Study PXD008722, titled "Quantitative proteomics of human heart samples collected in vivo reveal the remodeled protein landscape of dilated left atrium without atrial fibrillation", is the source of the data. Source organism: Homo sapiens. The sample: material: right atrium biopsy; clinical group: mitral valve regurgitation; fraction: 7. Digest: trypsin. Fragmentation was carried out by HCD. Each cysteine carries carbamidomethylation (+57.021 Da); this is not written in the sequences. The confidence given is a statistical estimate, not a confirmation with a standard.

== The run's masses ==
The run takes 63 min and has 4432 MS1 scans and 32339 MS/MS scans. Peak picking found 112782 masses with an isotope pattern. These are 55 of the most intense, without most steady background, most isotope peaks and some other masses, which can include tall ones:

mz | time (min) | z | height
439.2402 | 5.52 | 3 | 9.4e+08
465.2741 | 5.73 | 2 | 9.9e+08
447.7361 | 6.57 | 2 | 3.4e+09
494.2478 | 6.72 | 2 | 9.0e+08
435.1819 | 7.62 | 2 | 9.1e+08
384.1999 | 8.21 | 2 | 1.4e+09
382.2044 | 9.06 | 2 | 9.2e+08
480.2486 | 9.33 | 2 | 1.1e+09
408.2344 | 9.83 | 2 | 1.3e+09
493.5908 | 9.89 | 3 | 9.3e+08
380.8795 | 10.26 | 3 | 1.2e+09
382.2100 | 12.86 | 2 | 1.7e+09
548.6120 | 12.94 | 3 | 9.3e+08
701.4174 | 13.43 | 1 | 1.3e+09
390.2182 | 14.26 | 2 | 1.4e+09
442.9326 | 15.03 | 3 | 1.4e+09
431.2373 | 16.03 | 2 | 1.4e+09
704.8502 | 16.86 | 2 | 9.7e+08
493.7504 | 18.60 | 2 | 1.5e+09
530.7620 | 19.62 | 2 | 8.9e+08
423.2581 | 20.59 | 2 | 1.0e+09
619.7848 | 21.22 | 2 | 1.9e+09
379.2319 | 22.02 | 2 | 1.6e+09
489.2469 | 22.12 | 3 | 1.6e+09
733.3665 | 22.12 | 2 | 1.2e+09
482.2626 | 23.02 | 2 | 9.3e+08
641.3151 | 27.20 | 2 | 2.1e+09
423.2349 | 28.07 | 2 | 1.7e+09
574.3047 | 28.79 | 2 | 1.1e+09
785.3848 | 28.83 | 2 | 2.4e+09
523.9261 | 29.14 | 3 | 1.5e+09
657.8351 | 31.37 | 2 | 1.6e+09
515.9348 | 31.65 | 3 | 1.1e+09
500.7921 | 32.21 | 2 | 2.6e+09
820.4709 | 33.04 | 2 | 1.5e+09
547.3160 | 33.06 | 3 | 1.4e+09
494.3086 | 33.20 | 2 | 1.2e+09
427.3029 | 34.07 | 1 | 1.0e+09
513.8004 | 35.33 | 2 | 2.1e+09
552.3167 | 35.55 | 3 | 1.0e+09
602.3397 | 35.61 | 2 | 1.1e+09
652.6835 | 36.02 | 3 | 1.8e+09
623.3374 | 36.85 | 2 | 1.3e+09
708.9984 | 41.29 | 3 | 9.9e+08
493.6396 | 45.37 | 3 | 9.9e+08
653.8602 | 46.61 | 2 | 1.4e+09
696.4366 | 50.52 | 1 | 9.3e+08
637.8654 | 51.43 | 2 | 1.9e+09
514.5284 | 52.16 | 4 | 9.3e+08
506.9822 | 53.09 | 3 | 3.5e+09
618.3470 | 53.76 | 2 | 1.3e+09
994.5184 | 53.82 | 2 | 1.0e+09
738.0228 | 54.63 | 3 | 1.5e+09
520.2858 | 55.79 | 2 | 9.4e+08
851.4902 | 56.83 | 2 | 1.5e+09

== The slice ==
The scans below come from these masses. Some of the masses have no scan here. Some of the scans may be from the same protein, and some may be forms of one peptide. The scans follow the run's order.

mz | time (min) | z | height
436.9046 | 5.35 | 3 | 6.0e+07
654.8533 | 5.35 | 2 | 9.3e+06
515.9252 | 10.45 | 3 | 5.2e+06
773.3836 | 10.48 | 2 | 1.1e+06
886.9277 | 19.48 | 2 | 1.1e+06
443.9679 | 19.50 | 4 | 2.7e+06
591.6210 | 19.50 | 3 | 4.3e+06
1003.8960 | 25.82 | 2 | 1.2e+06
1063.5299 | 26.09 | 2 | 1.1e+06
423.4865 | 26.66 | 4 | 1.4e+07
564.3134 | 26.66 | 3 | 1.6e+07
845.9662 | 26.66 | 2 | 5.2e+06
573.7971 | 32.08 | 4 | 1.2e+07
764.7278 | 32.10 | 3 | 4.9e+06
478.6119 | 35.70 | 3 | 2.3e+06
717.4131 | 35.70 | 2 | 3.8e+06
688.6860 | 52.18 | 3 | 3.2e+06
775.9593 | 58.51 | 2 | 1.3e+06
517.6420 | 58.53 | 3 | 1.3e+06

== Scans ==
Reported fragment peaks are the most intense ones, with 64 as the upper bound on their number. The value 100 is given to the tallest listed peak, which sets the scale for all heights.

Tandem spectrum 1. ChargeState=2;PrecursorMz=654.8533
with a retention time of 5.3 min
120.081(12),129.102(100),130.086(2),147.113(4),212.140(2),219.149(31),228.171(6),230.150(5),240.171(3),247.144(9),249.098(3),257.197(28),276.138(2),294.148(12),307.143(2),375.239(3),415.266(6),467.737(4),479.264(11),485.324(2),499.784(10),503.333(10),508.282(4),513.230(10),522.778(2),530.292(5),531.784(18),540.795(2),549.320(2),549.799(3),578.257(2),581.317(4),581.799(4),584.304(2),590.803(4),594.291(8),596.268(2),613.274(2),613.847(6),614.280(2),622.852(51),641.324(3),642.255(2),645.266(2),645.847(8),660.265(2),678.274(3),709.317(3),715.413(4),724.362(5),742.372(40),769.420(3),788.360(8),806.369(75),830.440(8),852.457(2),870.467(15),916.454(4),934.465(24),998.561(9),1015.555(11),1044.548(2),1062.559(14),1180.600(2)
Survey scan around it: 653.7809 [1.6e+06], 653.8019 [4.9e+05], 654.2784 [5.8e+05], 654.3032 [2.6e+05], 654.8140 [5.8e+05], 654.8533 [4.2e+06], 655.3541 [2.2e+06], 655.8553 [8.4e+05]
Potential peptides:
#1 FVKKPDDGKM[Oxidation]K [very strong, 99%]
Explained peaks: y1 147.113 | y2 294.148 | y4 479.264 | y5 594.291 | y6 709.317 | y7 806.369 | y8 934.465 | y8 2+ 467.737 | y9 1062.559 | y9 2+ 531.784 | y10 2+ 581.317 | b2 247.144 | b3 375.239 | b4 503.333 | b6 715.413 | b7 830.440 | b9 1015.555 | b9 2+ 508.282 | b10 2+ 581.799 | y1-H2O 129.102 | y1-NH3 130.086 | y2-CH4SO 230.150 | y2-H2O 276.138 | y4-CH4SO 415.266 | y5-CH4SO 530.292 | y7-CH4SO 742.372 | y7-H2O 788.360 | y8-CH4SO 870.467 | y8-H2O 916.454 | y9-CH4SO 998.561 | y9-H2O 1044.548 | y9-CH4SO 2+ 499.784 | y9-H2O 2+ 522.778 | y10-CH4SO 2+ 549.320 | b4-H2O 485.324 | a2 219.149 | parent-CH4SO 2+ 622.852 | parent-H2O 2+ 645.847 | internal VK 228.171 | internal KK 257.197 | internal PDDGK 513.230 | internal PDDGKM[Oxidation] 660.265 | immonium F 120.081

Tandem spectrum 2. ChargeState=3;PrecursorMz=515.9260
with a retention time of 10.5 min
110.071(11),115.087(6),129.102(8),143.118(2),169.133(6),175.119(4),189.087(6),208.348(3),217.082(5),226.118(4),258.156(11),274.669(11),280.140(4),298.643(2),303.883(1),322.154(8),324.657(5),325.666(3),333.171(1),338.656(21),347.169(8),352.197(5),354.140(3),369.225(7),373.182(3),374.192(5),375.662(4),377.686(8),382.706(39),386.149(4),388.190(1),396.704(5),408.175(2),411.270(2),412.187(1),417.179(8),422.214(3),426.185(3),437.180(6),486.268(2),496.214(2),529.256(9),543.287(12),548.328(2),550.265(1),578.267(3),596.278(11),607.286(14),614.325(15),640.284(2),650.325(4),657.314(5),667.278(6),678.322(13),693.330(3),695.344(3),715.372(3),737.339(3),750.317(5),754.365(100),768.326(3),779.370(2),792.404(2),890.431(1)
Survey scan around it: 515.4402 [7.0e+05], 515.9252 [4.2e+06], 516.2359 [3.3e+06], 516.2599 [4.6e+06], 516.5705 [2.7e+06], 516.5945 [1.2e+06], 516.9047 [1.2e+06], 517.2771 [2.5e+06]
Potential peptides:
#1 SEHKNPVPQCPPR [very strong, 99%]
Explained peaks: y1 175.119 | y3 369.225 | y4 529.256 | y5 657.314 | y6 754.365 | y6 2+ 377.686 | b2 217.082 | b3 354.140 | b5 596.278 | b5 2+ 298.643 | b6 693.330 | b6 2+ 347.169 | b7 792.404 | b7 2+ 396.704 | y3-NH3 352.197 | y5-NH3 640.284 | y6-NH3 737.339 | b5-H2O 578.267 | b6-NH3 2+ 338.656 | b7-NH3 2+ 388.190 | a2 189.087 | internal PQ 226.118 | internal PQC 386.149 | immonium H 110.071
Probable second peptide in the scan: AAHSEGNTTAGLDM[Oxidation]R (3+), giving b3 280.140 | y2 322.154 | y3 437.180 | b5 496.214 | y4 550.265 | y5 607.286 | b7 667.278 | y6 678.322 | b8 768.326 | y7 779.370

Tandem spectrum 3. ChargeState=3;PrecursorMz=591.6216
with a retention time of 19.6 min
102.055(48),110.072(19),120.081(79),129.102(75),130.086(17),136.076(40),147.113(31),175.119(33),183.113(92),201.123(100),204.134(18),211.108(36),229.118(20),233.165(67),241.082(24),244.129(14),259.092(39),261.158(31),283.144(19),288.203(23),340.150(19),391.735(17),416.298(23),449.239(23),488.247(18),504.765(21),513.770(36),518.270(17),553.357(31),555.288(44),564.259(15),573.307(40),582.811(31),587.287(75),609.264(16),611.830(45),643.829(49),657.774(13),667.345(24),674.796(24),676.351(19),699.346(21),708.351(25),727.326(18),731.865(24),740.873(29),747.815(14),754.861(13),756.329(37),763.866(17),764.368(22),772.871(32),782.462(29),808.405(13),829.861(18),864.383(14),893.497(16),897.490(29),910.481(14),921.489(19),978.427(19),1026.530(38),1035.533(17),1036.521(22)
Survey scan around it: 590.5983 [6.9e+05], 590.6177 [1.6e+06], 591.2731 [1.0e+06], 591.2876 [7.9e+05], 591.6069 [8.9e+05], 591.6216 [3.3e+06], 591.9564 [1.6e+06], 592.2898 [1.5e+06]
Potential peptides:
#1 EVEELM[Oxidation]EDTQHKLR [very strong, 99%]
Explained peaks: y1 175.119 | y2 288.203 | y3 416.298 | y4 553.357 | y6 782.462 | y6 2+ 391.735 | y7 897.490 | y8 1026.530 | y8 2+ 513.770 | y9 2+ 587.287 | y10 2+ 643.829 | y11 2+ 708.351 | y12 2+ 772.871 | b2 229.118 | y8-H2O 2+ 504.765 | y9-CH4SO 2+ 555.288 | y10-CH4SO 2+ 611.830 | y11-CH4SO 2+ 676.351 | y11-H2O 2+ 699.346 | y12-CH4SO 2+ 740.873 | y12-H2O 2+ 763.866 | b2-H2O 211.108 | b3-H2O 340.150 | a1 102.055 | a2 201.123 | immonium H 110.072 | y12-H2O 2+ iso1 764.368

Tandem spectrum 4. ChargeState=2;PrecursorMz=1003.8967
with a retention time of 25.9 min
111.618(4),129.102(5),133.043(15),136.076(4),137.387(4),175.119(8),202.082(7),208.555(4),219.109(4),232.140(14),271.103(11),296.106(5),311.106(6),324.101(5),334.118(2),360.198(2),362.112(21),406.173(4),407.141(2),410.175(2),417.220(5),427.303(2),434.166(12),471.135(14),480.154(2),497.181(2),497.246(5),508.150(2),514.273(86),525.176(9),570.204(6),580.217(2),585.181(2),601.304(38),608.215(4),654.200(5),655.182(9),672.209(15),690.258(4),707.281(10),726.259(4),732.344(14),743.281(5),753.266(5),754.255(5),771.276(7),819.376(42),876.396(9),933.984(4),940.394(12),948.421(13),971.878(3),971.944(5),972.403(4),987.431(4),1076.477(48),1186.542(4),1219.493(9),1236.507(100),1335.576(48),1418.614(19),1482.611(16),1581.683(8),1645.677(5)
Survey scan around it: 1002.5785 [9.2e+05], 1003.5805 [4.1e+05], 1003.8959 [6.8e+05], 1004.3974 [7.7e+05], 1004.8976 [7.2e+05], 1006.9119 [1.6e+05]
Potential peptides:
#1 SNCYM[Oxidation]VCAGESMSPGQGR [very strong, 99%]
Explained peaks: y1 175.119 | y2 232.140 | y3 360.198 | y4 417.220 | y5 514.273 | y6 601.304 | y7 732.344 | y8 819.376 | y9 948.421 | y11 1076.477 | y12 1236.507 | y13 1335.576 | y14 1482.611 | y15 1645.677 | b2 202.082 | b3 362.112 | b4 525.176 | b5 672.209 | b6 771.276 | y5-NH3 497.246 | y10-H2O 987.431 | y14-CH4SO 1418.614 | y15-CH4SO 1581.683 | b4-NH3 508.150 | b5-CH4SO 608.215 | b5-H2O 654.200 | b5-NH3 655.182 | b6-CH4SO 707.281 | b6-H2O 753.266 | b6-NH3 754.255 | a3 334.118 | a4 497.181 | a6 743.281 | internal CY-CO 296.106 | internal YM[Oxidation] 311.106 | internal CY 324.101 | internal M[Oxidation]VC 407.141 | internal YM[Oxidation]V 410.175 | internal CYM[Oxidation] 471.135 | internal CYM[Oxidation]V 570.204 | internal NCYM[Oxidation] 585.181 | immonium C(cam) 133.043 | immonium Y 136.076

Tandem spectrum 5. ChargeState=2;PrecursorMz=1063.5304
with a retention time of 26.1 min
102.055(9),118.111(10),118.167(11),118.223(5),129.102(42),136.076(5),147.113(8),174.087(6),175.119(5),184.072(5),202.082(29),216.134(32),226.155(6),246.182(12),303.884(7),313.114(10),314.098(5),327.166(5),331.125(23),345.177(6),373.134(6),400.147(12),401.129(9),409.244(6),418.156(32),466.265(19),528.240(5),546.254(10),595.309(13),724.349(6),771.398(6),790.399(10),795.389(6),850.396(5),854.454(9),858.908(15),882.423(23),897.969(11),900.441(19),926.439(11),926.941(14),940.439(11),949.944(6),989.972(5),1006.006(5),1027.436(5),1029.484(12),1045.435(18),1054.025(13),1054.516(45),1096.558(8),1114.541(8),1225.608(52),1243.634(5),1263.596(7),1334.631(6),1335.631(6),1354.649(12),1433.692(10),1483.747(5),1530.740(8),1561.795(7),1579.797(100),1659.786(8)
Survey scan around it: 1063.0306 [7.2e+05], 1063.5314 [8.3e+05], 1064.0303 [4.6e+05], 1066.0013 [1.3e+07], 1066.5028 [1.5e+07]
Potential peptides:
#1 NSESKPKEPVFSAEEGYVK at M+1 [very strong, 99%]
Explained peaks: y1 147.113 | y2 246.182 | y3 409.244 | y4 466.265 | y5 595.309 | y6 724.349 | y7 795.389 | y8 882.423 | y9 1029.484 | y11 1225.608 | y12 1354.649 | y14 1579.797 | y14 2+ 790.399 | y15 2+ 854.454 | y16 2+ 897.969 | y18 2+ 1006.006 | b2 202.082 | b3 331.125 | b4 418.156 | b5 546.254 | b7 771.398 | b8 900.441 | b10 1096.558 | b11 1243.634 | b14 1530.740 | b15 1659.786 | b16 2+ 858.908 | b17 2+ 940.439 | b18 2+ 989.972 | y1-H2O 129.102 | y14-H2O 1561.795 | b2-H2O 184.072 | b3-H2O 313.114 | b3-NH3 314.098 | b4-H2O 400.147 | b4-NH3 401.129 | b5-H2O 528.240 | b16-NH3 2+ 850.396 | a2 174.087 | parent-H2O 2+ 1054.025 | parent-NH3 2+ 1054.516 | internal SK 216.134 | internal KP 226.155 | internal ESK-H2O 327.166 | internal ESK 345.177 | immonium E 102.055 | immonium Y 136.076

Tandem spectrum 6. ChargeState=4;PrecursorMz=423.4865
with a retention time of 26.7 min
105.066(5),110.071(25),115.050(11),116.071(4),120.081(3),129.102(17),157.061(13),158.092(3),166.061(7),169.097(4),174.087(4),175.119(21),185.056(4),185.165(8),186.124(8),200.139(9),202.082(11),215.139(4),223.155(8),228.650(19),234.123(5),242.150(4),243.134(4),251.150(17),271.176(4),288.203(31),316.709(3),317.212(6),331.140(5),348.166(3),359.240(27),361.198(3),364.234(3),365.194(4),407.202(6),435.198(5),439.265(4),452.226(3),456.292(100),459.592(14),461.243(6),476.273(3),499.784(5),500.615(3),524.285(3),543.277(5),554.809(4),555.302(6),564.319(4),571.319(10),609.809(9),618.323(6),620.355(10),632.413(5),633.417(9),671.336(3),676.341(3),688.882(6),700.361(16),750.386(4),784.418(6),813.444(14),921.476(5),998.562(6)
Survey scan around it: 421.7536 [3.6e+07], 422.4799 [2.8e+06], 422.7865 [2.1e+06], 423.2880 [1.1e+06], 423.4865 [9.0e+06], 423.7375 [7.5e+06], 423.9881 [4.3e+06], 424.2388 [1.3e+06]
Potential peptides:
#1 SNIHLQGKLEDPAIR [very strong, 99%]
Explained peaks: y1 175.119 | y2 288.203 | y3 359.240 | y4 456.292 | y4 2+ 228.650 | y5 571.319 | y6 700.361 | y7 813.444 | y9 998.562 | y9 2+ 499.784 | y11 2+ 620.355 | y12 2+ 688.882 | y12 3+ 459.592 | b2 202.082 | b4 452.226 | b7 750.386 | b11 2+ 618.323 | y1-NH3 158.092 | y2-NH3 271.176 | y4-NH3 439.265 | y10-H2O 2+ 554.809 | y10-NH3 2+ 555.302 | b2-NH3 185.056 | b4-NH3 435.198 | b6-NH3 676.341 | b11-NH3 2+ 609.809 | a2 174.087 | internal PA 169.097 | internal GK 186.124 | internal LE-CO 215.139 | internal IH-CO 223.155 | internal LQ 242.150 | internal LE 243.134 | internal IH 251.150 | internal IHL 364.234 | internal NIH 365.194 | immonium H 110.071

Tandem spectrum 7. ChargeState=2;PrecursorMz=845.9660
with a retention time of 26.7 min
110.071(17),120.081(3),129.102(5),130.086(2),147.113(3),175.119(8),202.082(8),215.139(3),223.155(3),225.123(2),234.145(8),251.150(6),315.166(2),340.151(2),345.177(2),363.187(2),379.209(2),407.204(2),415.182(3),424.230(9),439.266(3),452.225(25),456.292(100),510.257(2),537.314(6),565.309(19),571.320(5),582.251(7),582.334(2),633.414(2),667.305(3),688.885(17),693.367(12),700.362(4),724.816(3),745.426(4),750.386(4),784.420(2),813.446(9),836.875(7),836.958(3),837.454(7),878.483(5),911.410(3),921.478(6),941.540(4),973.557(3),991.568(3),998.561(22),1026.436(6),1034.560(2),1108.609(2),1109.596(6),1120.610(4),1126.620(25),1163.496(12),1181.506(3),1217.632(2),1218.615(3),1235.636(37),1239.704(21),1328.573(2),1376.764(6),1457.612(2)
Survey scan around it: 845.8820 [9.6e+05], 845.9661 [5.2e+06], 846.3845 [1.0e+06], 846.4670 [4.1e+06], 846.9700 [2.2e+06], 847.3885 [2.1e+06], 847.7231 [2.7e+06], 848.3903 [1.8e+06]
The same neutral mass as scan 6, in a different charge state and at about the same time. The peaks in common include that scan's b7, y1, y4, y5, y6, y7, y9 and y12 2+.
Potential peptides:
#1 SNIHLQGKLEDPAIR [very strong, 99%]
Explained peaks: y1 175.119 | y4 456.292 | y5 571.320 | y6 700.362 | y7 813.446 | y8 941.540 | y9 998.561 | y10 1126.620 | y11 1239.704 | y12 1376.764 | y12 2+ 688.885 | y13 2+ 745.426 | b2 202.082 | b3 315.166 | b4 452.225 | b5 565.309 | b6 693.367 | b7 750.386 | b8 878.483 | b9 991.568 | b10 1120.610 | b11 1235.636 | y4-NH3 439.266 | y10-H2O 1108.609 | y10-NH3 1109.596 | b9-H2O 973.557 | b11-H2O 1217.632 | b11-NH3 1218.615 | a4 424.230 | a5 537.314 | parent-H2O 2+ 836.958 | parent-NH3 2+ 837.454 | internal IH-CO 223.155 | internal IH 251.150 | internal HLQ 379.209 | immonium H 110.071

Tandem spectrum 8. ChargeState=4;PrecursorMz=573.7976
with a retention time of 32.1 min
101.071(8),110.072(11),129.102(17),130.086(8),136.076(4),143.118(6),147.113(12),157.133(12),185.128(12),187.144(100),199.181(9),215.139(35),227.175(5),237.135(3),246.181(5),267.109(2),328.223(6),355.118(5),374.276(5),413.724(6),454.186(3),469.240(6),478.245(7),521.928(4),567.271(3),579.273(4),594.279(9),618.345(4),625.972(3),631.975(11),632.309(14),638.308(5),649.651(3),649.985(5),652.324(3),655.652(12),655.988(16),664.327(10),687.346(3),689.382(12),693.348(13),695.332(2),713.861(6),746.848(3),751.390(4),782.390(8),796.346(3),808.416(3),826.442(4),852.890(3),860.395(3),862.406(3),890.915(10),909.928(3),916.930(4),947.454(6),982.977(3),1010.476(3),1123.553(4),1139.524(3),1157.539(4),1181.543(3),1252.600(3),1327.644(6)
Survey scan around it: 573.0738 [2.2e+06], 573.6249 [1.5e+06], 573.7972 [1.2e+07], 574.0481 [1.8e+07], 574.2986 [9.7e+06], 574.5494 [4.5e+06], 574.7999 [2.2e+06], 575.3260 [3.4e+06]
Potential peptides:
#1 TLLALGCHVGISDEHAEDKVK [very strong, 99%]
Explained peaks: y1 147.113 | y2 246.181 | y3 374.276 | y5 618.345 | y6 689.382 | y7 826.442 | y7 2+ 413.724 | y8 2+ 478.245 | y10 1157.539 | y10 2+ 579.273 | y12 1327.644 | y12 2+ 664.327 | y13 2+ 713.861 | y14 2+ 782.390 | y14 3+ 521.928 | y15 2+ 862.406 | y16 2+ 890.915 | y16 3+ 594.279 | y17 2+ 947.454 | y17 3+ 631.975 | y18 2+ 982.977 | y18 3+ 655.652 | y19 3+ 693.348 | b2 215.139 | b3 328.223 | y1-H2O 129.102 | y1-NH3 130.086 | y8-H2O 2+ 469.240 | y10-H2O 1139.524 | a2 187.144 | internal LA-CO 157.133 | internal LA 185.128 | internal LL-CO 199.181 | internal LL 227.175 | internal HV 237.135 | internal EH 267.109 | internal GCH 355.118 | internal GCHV 454.186 | immonium H 110.072 | y17 3+ iso1 632.309 | y18 3+ iso1 655.988

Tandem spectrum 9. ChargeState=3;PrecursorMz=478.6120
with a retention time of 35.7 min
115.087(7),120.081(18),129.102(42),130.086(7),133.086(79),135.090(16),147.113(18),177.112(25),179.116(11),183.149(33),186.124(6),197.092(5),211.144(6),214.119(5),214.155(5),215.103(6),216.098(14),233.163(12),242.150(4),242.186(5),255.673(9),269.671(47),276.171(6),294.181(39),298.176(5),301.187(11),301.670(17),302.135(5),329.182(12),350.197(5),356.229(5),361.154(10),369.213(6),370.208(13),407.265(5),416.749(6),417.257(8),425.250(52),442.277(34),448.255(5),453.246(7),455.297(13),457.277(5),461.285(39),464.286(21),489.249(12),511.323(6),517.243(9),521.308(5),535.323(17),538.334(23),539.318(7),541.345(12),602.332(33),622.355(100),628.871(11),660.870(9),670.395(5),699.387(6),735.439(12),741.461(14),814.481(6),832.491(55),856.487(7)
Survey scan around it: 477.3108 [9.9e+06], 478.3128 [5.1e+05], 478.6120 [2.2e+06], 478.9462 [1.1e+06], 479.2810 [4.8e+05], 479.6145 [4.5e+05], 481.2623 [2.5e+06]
Potential peptides:
#1 IKNVM[Oxidation]PLSAGLFK [very strong, 99%]
Explained peaks: y1 147.113 | y2 294.181 | y3 407.265 | y4 464.286 | y5 535.323 | y6 622.355 | y7 735.439 | y8 832.491 | y8 2+ 416.749 | y12 2+ 660.870 | b2 242.186 | b3 356.229 | b4 455.297 | b5 602.332 | b5 2+ 301.670 | b6 699.387 | b6 2+ 350.197 | y1-H2O 129.102 | y1-NH3 130.086 | y2-H2O 276.171 | y8-H2O 814.481 | y12-CH4SO 2+ 628.871 | b5-CH4SO 538.334 | parent-CH4SO 3+ 457.277 | internal SAG 216.098 | internal AGL 242.150 | internal PLS 298.176 | internal LSAG 329.182 | internal NVM[Oxidation] 361.154 | internal PLSA 369.213 | internal KNVM[Oxidation] 489.249 | internal PLSAGL 539.318 | immonium F 120.081

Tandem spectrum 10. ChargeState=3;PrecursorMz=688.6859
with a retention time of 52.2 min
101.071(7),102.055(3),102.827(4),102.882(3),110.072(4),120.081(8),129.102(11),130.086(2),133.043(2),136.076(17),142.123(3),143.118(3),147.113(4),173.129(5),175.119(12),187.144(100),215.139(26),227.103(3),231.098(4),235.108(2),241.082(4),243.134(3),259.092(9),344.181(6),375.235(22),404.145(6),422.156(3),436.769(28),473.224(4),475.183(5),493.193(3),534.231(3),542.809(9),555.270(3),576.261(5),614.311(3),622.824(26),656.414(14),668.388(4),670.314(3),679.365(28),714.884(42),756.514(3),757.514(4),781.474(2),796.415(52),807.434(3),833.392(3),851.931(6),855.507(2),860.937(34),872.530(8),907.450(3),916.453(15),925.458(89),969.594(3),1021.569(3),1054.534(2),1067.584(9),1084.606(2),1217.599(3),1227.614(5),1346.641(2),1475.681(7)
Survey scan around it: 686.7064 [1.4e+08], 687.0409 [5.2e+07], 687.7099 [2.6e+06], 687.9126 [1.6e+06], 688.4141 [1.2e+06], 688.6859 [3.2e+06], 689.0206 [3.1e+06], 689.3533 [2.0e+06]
Potential peptides:
#1 TIEEYAICPDLRIDLSR [very strong, 99%]
Explained peaks: y1 175.119 | y3 375.235 | y7 872.530 | y7 2+ 436.769 | y9 1084.606 | y9 2+ 542.809 | y10 2+ 622.824 | y11 2+ 679.365 | y12 2+ 714.884 | y13 2+ 796.415 | y14 2+ 860.937 | y15 2+ 925.458 | b2 215.139 | b3 344.181 | b4 473.224 | y7-NH3 855.507 | y9-NH3 1067.584 | y10-NH3 1227.614 | y10-NH3 2+ 614.311 | y14-H2O 2+ 851.931 | y15-H2O 2+ 916.453 | a2 187.144 | internal EE-CO 231.098 | internal YA 235.108 | internal EE-H2O 241.082 | internal IE 243.134 | internal EE 259.092 | internal EEY-H2O 404.145 | internal EEY 422.156 | internal EEYA 493.193 | immonium E 102.055 | immonium C(cam) 133.043 | immonium Y 136.076

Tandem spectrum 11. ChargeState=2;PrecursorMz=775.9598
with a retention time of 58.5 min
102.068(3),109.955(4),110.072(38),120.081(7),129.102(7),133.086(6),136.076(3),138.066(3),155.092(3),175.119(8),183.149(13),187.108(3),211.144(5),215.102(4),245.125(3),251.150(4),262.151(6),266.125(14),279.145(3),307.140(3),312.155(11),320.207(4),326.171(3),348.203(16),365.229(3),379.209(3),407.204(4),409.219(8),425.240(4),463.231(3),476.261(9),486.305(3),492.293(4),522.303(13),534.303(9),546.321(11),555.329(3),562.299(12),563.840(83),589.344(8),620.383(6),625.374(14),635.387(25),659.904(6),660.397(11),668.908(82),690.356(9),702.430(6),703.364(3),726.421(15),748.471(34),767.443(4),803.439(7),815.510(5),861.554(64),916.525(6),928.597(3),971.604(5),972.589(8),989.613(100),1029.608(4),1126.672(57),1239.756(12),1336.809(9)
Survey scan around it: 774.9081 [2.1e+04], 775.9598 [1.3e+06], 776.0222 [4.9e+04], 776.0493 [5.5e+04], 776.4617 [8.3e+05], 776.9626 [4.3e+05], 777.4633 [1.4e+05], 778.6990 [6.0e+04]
Potential peptides:
#1 VDPLHQLILLFSR [very strong, 99%]
Explained peaks: y1 175.119 | y2 262.151 | y3 409.219 | y4 522.303 | y5 635.387 | y6 748.471 | y7 861.554 | y8 989.613 | y9 1126.672 | y9 2+ 563.840 | y10 1239.756 | y10 2+ 620.383 | y11 1336.809 | y11 2+ 668.908 | y12 2+ 726.421 | b2 215.102 | b3 312.155 | b4 425.240 | b5 562.299 | b6 690.356 | b7 803.439 | b8 916.525 | b9 1029.608 | y2-NH3 245.125 | y8-H2O 971.604 | y8-NH3 972.589 | y8-H2O 2+ 486.305 | y9-NH3 2+ 555.329 | y11-H2O 2+ 659.904 | y11-NH3 2+ 660.397 | a2 187.108 | a5 534.303 | parent-NH3 2+ 767.443 | internal PL-CO 183.149 | internal PL 211.144 | internal LH 251.150 | internal HQ 266.125 | internal DPL 326.171 | internal PLH 348.203 | internal LHQ 379.209 | internal DPLH 463.231 | internal PLHQ 476.261 | internal LHQL 492.293 | internal PLHQL 589.344 | internal PLHQLI 702.430 | immonium H 110.072 | immonium F 120.081

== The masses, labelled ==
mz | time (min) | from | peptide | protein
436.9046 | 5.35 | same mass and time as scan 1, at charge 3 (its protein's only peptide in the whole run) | FVKKPDDGKM[Oxidation]K | GLO1 (rests on one peptide)
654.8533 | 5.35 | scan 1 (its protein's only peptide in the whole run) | FVKKPDDGKM[Oxidation]K | GLO1 (rests on one peptide)
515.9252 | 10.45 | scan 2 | SEHKNPVPQCPPR | RYR2
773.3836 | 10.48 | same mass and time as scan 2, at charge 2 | SEHKNPVPQCPPR | RYR2
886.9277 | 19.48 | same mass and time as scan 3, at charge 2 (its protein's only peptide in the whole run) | EVEELM[Oxidation]EDTQHKLR | DKK3 (rests on one peptide)
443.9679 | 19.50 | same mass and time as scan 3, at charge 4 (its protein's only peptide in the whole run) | EVEELM[Oxidation]EDTQHKLR | DKK3 (rests on one peptide)
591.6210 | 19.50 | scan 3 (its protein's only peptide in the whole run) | EVEELM[Oxidation]EDTQHKLR | DKK3 (rests on one peptide)
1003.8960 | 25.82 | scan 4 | SNCYM[Oxidation]VCAGESMSPGQGR | RYR2
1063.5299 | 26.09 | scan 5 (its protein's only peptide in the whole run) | NSESKPKEPVFSAEEGYVK at M+1 | EML1 (rests on one peptide)
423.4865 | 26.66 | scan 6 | SNIHLQGKLEDPAIR | RYR2
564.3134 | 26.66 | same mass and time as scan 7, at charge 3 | SNIHLQGKLEDPAIR | RYR2
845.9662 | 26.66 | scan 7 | SNIHLQGKLEDPAIR | RYR2
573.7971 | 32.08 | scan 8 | TLLALGCHVGISDEHAEDKVK | RYR2
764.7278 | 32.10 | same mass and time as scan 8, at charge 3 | TLLALGCHVGISDEHAEDKVK | RYR2
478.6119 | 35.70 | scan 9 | IKNVM[Oxidation]PLSAGLFK | RYR2
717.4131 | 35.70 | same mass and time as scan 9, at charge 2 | IKNVM[Oxidation]PLSAGLFK | RYR2
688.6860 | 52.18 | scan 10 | TIEEYAICPDLRIDLSR | PGM5
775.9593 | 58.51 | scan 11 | VDPLHQLILLFSR | RYR2
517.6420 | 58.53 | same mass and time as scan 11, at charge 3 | VDPLHQLILLFSR | RYR2

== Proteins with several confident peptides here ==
- Scans 2, 4, 6, 7, 8, 9 and 11: 6 peptides of Ryanodine receptor 2 (RYR2, Q92736). These scans cover residues 942-962, 1483-1500, 1560-1585, 3511-3525 and 3661-3673 of its 4967 residues.